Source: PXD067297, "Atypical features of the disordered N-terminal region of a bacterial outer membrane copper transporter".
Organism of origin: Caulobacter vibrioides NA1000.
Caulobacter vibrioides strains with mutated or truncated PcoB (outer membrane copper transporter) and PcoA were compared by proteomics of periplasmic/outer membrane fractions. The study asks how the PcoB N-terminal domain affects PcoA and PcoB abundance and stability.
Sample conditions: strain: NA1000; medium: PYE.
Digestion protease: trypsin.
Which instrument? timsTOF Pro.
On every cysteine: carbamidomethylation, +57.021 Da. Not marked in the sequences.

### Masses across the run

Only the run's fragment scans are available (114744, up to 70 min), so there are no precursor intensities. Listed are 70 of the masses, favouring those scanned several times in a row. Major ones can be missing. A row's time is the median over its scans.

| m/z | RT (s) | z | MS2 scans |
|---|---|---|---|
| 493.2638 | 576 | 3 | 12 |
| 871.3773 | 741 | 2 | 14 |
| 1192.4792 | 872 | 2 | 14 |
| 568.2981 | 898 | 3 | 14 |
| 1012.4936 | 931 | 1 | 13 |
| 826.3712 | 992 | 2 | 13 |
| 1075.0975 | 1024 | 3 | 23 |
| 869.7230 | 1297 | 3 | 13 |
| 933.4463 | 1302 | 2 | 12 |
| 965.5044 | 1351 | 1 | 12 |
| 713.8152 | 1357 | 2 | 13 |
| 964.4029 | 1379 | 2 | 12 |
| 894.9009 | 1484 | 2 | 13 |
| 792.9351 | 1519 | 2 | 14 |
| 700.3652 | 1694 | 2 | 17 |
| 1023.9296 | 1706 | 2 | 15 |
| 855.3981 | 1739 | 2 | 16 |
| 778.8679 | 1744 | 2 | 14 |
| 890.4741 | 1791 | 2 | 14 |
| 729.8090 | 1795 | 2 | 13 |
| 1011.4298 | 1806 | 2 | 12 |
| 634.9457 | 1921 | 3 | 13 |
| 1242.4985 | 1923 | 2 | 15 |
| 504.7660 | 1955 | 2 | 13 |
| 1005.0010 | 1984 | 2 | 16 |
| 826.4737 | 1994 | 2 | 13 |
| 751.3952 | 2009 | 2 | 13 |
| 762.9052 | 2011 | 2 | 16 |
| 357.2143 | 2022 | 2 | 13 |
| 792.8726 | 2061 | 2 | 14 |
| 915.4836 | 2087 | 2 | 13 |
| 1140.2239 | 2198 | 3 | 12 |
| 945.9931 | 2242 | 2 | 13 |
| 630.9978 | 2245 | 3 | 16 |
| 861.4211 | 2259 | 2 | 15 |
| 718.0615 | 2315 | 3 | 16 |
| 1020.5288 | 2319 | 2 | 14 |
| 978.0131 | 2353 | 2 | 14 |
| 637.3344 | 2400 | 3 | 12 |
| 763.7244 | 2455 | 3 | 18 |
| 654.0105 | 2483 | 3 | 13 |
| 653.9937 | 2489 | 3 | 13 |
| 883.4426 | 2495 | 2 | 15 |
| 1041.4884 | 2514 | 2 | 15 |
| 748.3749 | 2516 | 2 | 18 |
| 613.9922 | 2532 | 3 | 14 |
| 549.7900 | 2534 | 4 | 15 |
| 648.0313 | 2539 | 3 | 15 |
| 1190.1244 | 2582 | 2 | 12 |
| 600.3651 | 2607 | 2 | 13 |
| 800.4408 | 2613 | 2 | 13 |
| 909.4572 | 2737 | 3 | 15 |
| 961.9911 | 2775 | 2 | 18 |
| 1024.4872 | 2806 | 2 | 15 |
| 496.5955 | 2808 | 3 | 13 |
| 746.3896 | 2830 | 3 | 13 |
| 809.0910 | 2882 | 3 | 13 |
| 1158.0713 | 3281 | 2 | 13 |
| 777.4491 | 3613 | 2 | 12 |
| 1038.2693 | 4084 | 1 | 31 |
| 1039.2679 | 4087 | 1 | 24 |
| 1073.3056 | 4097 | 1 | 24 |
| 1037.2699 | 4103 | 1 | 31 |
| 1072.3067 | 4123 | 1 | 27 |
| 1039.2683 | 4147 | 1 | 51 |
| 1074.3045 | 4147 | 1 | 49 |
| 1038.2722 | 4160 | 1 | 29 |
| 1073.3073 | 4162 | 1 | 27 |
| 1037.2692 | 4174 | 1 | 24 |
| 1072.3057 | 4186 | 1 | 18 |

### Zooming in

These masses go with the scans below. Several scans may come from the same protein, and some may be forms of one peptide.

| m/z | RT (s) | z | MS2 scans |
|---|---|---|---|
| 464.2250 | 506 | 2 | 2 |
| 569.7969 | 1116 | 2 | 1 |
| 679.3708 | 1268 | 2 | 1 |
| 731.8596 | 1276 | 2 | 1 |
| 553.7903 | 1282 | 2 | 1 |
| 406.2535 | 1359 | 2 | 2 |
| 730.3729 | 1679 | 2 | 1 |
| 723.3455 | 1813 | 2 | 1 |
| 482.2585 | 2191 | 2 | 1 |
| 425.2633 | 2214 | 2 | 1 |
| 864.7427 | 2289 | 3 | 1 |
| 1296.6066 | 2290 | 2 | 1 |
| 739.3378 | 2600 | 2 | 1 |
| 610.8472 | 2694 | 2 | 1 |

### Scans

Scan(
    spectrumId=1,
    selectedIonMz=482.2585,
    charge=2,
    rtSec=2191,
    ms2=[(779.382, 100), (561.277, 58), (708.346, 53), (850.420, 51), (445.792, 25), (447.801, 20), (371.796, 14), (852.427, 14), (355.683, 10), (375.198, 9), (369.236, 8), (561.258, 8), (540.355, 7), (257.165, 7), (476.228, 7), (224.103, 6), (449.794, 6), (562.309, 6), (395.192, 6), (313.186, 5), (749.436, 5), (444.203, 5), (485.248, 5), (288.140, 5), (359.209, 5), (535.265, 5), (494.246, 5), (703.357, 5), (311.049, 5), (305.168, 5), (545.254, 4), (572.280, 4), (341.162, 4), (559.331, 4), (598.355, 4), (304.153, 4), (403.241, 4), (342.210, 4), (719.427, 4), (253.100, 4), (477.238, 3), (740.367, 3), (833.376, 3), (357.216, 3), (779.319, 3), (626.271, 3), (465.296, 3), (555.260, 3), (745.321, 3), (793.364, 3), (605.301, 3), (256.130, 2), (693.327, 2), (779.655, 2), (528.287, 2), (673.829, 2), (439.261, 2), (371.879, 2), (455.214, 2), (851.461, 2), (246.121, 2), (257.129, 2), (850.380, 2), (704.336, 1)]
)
Interpreted peaks:
375.20 y3+
561.28 y4+
708.35 y5+
779.38 y6+
850.42 y7+
476.23 internal AAFW
Proposed sequence: LAAFWAER
Confidence in the match: high
Source protein: Glutathione S-transferase (CCNA_00260, A0A0H3C456)

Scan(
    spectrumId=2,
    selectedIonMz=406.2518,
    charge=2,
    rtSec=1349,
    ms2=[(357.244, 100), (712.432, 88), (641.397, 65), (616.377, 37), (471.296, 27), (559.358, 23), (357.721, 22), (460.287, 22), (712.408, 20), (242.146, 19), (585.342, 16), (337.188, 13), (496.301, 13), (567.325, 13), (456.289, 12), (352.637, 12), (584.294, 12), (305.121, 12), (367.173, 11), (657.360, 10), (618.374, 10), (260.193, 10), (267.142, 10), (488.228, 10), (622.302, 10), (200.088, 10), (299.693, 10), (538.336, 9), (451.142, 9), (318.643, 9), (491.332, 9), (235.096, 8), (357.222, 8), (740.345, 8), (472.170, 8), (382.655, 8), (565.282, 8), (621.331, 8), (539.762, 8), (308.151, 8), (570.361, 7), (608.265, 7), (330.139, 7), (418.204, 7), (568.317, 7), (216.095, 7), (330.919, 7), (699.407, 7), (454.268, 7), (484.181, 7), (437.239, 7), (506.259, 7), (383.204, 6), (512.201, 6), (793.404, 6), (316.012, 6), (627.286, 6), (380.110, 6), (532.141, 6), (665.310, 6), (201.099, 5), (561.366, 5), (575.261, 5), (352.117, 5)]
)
Interpreted peaks:
260.19 y2+
357.24 y3+
471.30 y4+
570.36 y5+
641.40 y6+
712.43 y7+
242.15 b3+
454.27 y4-NH3+
Proposed sequence: VAAVNPLK
Confidence in the match: fairly high
Source protein: Glutathione S-transferase (CCNA_00260, A0A0H3C456)

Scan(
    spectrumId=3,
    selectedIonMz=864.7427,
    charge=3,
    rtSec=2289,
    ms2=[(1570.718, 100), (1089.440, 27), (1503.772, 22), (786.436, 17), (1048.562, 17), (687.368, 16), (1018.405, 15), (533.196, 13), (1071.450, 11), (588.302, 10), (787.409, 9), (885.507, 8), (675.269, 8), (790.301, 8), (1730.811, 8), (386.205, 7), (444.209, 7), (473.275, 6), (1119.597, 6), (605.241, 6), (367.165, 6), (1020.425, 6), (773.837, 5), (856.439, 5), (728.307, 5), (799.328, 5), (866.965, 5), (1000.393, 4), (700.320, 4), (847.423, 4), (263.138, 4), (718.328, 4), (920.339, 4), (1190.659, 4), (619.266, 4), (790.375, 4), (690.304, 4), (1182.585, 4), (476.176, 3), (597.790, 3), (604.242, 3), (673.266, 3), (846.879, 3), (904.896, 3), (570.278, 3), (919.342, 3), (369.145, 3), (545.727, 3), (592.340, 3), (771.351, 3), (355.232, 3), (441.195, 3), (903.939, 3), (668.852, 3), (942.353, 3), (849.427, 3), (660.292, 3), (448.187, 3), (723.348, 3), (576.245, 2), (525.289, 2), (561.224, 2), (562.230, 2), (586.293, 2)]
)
Interpreted peaks:
473.28 y4+
588.30 y5+
687.37 y6+
786.44 y7+
885.51 y8+
1048.56 y9+
1119.60 y10+
1190.66 y11+
1503.77 y14+
533.20 b5+
604.24 b6+
675.27 b7+
790.30 b8+
919.34 b9+
1018.41 b10+
1089.44 b11+
570.28 y5-H2O+
1000.39 b10-H2O+
1071.45 b11-H2O+
576.25 a6+
263.14 internal YV
444.21 internal VDTQ
Proposed sequence: ACETAAADEVAPESAAYVVVDTQPK
Confidence in the match: high
Source protein: DUF2155 domain-containing protein (CCNA_01963, A0A0H3C7V3)

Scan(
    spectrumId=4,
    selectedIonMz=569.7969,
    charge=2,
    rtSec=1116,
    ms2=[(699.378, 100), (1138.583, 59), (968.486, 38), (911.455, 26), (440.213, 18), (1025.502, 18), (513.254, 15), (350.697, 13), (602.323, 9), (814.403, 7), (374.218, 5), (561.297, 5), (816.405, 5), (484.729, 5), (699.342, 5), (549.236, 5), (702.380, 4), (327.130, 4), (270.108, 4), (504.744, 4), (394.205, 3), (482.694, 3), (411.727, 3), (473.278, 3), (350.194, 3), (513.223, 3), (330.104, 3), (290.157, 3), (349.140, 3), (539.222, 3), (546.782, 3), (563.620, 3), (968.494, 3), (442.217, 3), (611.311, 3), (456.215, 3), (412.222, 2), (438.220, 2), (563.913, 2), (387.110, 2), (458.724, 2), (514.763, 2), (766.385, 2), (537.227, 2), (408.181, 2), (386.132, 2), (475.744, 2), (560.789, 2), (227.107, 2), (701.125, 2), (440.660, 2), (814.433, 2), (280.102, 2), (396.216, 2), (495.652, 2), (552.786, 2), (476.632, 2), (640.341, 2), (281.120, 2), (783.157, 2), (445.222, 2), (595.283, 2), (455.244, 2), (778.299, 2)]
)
Interpreted peaks:
374.22 y3+
473.28 y4+
602.32 y5+
699.38 y6+
350.19 y6++
814.40 y7+
911.46 y8+
968.49 y9+
1025.50 y10+
513.25 y10++
440.21 b5+
504.74 y10-NH3++
560.79 parent-H2O++
1138.58 parent+
270.11 internal GPD
327.13 internal GGPD
Proposed sequence: LGGPDPEVQAR
Confidence in the match: high
Source protein: Glutathione S-transferase (CCNA_00260, A0A0H3C456)

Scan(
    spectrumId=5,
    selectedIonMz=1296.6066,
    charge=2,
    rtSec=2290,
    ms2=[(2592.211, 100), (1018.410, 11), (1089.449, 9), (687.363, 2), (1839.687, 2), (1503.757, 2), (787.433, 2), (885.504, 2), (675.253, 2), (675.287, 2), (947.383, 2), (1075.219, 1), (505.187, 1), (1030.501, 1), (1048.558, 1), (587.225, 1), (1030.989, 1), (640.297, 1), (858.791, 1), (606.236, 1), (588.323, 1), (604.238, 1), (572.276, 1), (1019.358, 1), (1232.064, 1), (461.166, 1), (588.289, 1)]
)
Same neutral mass as scan 3, at another charge and at about the same time. Shared peaks include that scan's b6+, b10+, b11+, y5+, y6+, y8+, y9+ and y14+.
Interpreted peaks:
588.29 y5+
687.36 y6+
885.50 y8+
1048.56 y9+
1503.76 y14+
1030.50 y20++
604.24 b6+
675.29 b7+
1018.41 b10+
1089.45 b11+
2592.21 parent+
Proposed sequence: ACETAAADEVAPESAAYVVVDTQPK
Confidence in the match: fairly high
Source protein: DUF2155 domain-containing protein (CCNA_01963, A0A0H3C7V3)

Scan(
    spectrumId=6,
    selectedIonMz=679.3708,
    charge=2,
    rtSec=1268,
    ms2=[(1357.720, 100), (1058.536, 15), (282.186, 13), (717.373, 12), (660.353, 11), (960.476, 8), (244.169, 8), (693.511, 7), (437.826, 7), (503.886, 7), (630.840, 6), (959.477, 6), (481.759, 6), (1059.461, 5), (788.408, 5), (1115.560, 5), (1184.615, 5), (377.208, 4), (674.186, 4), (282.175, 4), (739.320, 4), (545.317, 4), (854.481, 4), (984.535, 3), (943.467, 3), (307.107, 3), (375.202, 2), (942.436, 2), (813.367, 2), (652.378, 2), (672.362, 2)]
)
Interpreted peaks:
375.20 y3+
660.35 y5+
717.37 y6+
788.41 y7+
959.48 y9+
1058.54 y10+
854.48 b9+
942.44 y9-NH3+
282.19 b3-H2O+
1357.72 parent+
Proposed sequence: VSLVGNAGREPMK
Confidence in the match: fairly high
Source protein: Quinone oxidoreductase (CCNA_01640, A0A0H3C737)

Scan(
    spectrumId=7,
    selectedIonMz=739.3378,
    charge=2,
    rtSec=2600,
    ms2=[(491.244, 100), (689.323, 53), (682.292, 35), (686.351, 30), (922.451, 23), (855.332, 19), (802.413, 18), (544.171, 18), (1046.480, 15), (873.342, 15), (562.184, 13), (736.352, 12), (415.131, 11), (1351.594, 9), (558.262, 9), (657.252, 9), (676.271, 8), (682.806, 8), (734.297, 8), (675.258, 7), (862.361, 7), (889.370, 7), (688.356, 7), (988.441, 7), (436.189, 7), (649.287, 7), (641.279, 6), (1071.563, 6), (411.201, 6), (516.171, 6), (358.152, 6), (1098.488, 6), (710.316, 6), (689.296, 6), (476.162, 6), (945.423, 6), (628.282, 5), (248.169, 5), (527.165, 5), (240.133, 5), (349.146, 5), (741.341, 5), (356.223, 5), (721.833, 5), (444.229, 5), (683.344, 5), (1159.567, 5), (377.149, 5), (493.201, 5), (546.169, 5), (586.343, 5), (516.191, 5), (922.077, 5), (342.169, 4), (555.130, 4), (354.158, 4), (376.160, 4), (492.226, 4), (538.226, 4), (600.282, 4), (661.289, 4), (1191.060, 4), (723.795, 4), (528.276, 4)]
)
Interpreted peaks: nothing assigned
Proposed sequence: no reliable match

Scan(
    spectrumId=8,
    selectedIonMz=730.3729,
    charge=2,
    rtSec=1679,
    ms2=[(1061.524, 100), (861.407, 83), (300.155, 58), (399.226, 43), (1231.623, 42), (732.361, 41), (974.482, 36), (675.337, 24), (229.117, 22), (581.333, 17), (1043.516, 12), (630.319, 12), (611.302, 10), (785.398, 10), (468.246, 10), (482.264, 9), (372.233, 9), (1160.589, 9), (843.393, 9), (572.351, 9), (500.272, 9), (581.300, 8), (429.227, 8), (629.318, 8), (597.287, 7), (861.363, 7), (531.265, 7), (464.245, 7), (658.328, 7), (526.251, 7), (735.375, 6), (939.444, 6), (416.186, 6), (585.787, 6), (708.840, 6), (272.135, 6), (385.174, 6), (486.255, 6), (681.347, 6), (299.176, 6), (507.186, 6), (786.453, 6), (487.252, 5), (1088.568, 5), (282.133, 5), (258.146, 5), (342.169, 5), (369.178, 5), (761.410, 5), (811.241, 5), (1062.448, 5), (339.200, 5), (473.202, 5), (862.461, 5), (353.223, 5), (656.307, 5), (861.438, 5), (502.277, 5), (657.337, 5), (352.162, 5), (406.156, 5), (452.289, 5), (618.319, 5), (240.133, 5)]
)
Interpreted peaks:
618.32 y5+
675.34 y6+
732.36 y7+
861.41 y8+
974.48 y9+
1061.52 y10+
531.27 y10++
1160.59 y11+
1231.62 y12+
229.12 b2+
300.16 b3+
399.23 b4+
486.26 b5+
785.40 b8+
272.14 y2-NH3+
657.34 y6-H2O+
843.39 y8-H2O+
1043.52 y10-H2O+
468.25 b5-H2O+
581.33 b6-H2O+
939.44 b10-H2O+
240.13 internal AVS-H2O
258.15 internal AVS
Proposed sequence: VEAVSIEGGDTLNR
Confidence in the match: high
Source protein: Quinone oxidoreductase (CCNA_01640, A0A0H3C737)

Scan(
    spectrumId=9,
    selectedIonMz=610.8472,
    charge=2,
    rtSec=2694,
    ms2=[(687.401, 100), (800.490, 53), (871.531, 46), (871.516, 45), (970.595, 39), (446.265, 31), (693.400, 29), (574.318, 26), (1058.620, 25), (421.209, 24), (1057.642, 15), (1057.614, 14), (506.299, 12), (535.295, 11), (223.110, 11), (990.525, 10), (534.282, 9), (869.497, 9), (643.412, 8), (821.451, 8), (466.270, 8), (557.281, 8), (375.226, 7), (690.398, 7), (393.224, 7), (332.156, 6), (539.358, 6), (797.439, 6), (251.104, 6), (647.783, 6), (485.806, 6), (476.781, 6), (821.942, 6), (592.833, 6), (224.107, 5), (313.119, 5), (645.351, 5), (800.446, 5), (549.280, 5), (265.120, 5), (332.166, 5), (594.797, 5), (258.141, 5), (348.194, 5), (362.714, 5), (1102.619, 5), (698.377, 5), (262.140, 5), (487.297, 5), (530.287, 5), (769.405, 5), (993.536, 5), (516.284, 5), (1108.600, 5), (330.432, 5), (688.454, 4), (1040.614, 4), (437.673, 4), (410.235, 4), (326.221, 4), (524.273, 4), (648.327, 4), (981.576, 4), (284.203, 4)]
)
Interpreted peaks:
262.14 y2+
375.23 y3+
446.27 y4+
574.32 y5+
687.40 y6+
800.49 y7+
871.53 y8+
970.60 y9+
485.81 y9++
1057.61 y10+
251.10 b2+
421.21 b4+
534.28 b5+
1040.61 y10-NH3+
332.16 b3-H2O+
516.28 b5-H2O+
223.11 a2+
506.30 a5+
Proposed sequence: YSVAILQALDK
Confidence in the match: high
Source protein: DUF2155 domain-containing protein (CCNA_01963, A0A0H3C7V3)

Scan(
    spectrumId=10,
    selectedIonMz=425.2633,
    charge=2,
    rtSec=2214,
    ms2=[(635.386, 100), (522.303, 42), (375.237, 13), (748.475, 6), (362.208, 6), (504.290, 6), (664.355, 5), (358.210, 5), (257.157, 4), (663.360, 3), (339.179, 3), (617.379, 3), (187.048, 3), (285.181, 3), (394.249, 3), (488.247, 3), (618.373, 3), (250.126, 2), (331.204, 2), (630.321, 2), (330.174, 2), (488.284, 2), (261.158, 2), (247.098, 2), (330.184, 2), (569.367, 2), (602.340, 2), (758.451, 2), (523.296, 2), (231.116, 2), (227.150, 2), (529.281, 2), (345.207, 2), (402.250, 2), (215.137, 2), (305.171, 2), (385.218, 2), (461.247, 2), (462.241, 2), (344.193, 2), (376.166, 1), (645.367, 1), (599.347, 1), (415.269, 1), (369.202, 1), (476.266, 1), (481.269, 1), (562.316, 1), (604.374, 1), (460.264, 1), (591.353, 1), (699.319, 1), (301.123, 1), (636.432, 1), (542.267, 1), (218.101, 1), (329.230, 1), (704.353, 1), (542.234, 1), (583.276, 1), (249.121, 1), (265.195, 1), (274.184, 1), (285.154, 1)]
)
Interpreted peaks:
274.18 y2+
375.24 y3+
522.30 y4+
635.39 y5+
748.48 y6+
215.14 b2+
257.16 y2-NH3+
358.21 y3-NH3+
504.29 y4-H2O+
617.38 y5-H2O+
249.12 internal FT
261.16 internal IF
362.21 internal IFT
Proposed sequence: TLIFTVR
Confidence in the match: high
Source protein: DUF2155 domain-containing protein (CCNA_01963, A0A0H3C7V3)

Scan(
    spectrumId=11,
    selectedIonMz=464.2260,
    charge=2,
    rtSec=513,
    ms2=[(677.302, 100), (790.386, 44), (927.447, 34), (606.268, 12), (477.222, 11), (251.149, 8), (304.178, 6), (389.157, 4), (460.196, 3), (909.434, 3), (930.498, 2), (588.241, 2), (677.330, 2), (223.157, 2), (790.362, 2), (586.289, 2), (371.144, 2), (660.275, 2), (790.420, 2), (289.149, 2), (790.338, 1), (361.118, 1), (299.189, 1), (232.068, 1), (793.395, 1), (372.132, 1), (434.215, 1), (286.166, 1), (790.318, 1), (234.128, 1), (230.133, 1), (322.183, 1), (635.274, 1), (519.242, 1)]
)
Interpreted peaks:
477.22 y4+
606.27 y5+
677.30 y6+
790.39 y7+
251.15 b2+
322.18 b3+
389.16 y3-NH3+
460.20 y4-NH3+
660.28 y6-NH3+
304.18 b3-H2O+
223.16 a2+
927.45 parent+
361.12 internal EAC
Proposed sequence: HLAEACAR
Confidence in the match: high
Source protein: Two-component receiver domain protein (CCNA_02659, A0A0H3C9M1)

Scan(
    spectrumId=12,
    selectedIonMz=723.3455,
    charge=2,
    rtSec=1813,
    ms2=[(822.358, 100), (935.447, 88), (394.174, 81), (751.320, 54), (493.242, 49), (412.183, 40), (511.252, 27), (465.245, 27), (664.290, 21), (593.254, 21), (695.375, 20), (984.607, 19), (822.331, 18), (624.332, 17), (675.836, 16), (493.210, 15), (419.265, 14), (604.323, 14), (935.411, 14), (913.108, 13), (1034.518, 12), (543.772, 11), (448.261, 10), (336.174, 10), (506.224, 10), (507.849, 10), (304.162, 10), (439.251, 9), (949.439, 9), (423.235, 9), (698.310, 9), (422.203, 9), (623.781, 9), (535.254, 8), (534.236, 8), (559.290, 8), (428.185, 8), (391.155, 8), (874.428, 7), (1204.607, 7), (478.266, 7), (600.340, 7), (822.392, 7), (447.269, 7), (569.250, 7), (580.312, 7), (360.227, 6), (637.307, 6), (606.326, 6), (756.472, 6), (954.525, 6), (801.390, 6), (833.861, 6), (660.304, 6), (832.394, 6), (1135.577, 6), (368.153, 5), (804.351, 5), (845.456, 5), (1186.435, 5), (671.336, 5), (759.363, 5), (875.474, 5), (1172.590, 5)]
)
Interpreted peaks:
304.16 y2+
506.22 y4+
593.25 y5+
664.29 y6+
751.32 y7+
822.36 y8+
935.45 y9+
1034.52 y10+
1135.58 y11+
412.18 b5+
511.25 b6+
624.33 b7+
695.38 b8+
804.35 y8-H2O+
394.17 b5-H2O+
493.24 b6-H2O+
606.33 b7-H2O+
Proposed sequence: [-17.0265]-QAGATVLASASSDER
Confidence in the match: high
Source protein: Quinone oxidoreductase (CCNA_01640, A0A0H3C737)

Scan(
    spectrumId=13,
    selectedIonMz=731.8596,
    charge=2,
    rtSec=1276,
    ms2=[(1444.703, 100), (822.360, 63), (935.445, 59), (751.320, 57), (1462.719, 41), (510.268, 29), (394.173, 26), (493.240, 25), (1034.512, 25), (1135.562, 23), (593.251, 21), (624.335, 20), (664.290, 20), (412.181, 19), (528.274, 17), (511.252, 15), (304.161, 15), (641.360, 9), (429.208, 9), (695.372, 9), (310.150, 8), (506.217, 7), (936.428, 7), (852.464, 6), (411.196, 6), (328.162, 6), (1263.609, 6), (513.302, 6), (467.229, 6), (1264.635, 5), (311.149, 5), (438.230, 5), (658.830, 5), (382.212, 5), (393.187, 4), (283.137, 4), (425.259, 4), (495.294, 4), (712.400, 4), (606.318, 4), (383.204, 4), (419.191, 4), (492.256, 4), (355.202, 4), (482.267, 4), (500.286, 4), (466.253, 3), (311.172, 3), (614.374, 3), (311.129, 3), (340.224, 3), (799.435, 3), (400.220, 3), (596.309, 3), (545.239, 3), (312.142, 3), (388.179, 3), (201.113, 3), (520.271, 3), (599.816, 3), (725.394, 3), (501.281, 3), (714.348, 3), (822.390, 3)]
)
Against scan 12, the neutral mass is about 17.03 Da heavier. The peaks in common include scan 12's y4+, y5+, y6+, y7+, y8+, y9+, y10+ and y11+. Moved by the same mass: that scan's b5+ to 429.21, b6+ to 528.27, b7+ to 641.36, b8+ to 712.40.
Interpreted peaks:
304.16 y2+
419.19 y3+
506.22 y4+
593.25 y5+
664.29 y6+
751.32 y7+
822.36 y8+
935.45 y9+
1034.51 y10+
1135.56 y11+
1263.61 y13+
328.16 b4+
429.21 b5+
528.27 b6+
641.36 b7+
712.40 b8+
799.44 b9+
658.83 y14-H2O++
310.15 b4-H2O+
311.13 b4-NH3+
411.20 b5-H2O+
412.18 b5-NH3+
510.27 b6-H2O+
511.25 b6-NH3+
624.34 b7-NH3+
695.37 b8-NH3+
852.46 b10-H2O+
500.29 a6+
1462.72 parent+
Proposed sequence: QAGATVLASASSDER
Confidence in the match: high
Source protein: Quinone oxidoreductase (CCNA_01640, A0A0H3C737)

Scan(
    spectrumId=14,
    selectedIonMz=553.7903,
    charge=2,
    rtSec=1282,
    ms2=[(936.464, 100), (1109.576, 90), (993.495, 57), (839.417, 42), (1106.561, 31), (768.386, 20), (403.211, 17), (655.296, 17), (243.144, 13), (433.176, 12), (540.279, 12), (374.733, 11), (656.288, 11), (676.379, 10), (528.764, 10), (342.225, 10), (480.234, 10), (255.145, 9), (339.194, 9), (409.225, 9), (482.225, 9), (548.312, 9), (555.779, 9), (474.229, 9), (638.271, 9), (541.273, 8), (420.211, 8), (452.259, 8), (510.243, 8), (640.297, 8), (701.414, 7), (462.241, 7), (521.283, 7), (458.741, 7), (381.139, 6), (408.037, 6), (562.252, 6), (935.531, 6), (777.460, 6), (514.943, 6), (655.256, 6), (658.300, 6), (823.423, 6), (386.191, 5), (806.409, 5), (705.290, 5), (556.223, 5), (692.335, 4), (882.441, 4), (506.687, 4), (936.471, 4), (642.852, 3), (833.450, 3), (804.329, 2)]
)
Interpreted peaks:
403.21 y3+
540.28 y4+
655.30 y5+
768.39 y6+
839.42 y7+
420.21 y7++
936.47 y8+
993.50 y9+
386.19 y3-NH3+
638.27 y5-NH3+
Proposed sequence: LGPAIDHPMR
Confidence in the match: high
Source protein: Glutathione S-transferase (CCNA_00260, A0A0H3C456)

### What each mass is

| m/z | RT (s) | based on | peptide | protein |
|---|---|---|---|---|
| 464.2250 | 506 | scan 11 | HLAEACAR | Two-component receiver domain protein (A0A0H3C9M1) |
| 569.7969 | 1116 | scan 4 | LGGPDPEVQAR | Glutathione S-transferase (A0A0H3C456) |
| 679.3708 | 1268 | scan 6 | VSLVGNAGREPMK | Quinone oxidoreductase (A0A0H3C737) |
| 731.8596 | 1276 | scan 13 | QAGATVLASASSDER | Quinone oxidoreductase (A0A0H3C737) |
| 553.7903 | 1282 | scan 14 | LGPAIDHPMR | Glutathione S-transferase (A0A0H3C456) |
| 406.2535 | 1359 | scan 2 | VAAVNPLK | Glutathione S-transferase (A0A0H3C456) |
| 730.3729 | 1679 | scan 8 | VEAVSIEGGDTLNR | Quinone oxidoreductase (A0A0H3C737) |
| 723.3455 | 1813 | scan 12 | [-17.0265]-QAGATVLASASSDER | Quinone oxidoreductase (A0A0H3C737) |
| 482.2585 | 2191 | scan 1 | LAAFWAER | Glutathione S-transferase (A0A0H3C456) |
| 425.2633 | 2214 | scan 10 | TLIFTVR | DUF2155 domain-containing protein (A0A0H3C7V3) |
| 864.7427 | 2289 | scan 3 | ACETAAADEVAPESAAYVVVDTQPK | DUF2155 domain-containing protein (A0A0H3C7V3) |
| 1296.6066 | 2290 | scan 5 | ACETAAADEVAPESAAYVVVDTQPK | DUF2155 domain-containing protein (A0A0H3C7V3) |
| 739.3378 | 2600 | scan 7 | unknown | - |
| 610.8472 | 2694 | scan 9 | YSVAILQALDK | DUF2155 domain-containing protein (A0A0H3C7V3) |

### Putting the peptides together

- Scans 1, 2, 4 and 14: 4 peptides of Glutathione S-transferase (CCNA_00260, A0A0H3C456). These scans cover residues 45-52, 84-93, 120-130 and 207-214 of its 228 residues.
- Scans 3, 5, 9 and 10: 3 peptides of DUF2155 domain-containing protein (CCNA_01963, A0A0H3C7V3). These scans cover residues 99-109 and 129-160 of its 212 residues.
- Scans 6, 8, 12 and 13: 3 peptides of Quinone oxidoreductase (CCNA_01640, A0A0H3C737). These scans cover residues 34-47, 160-174 and 232-244 of its 320 residues.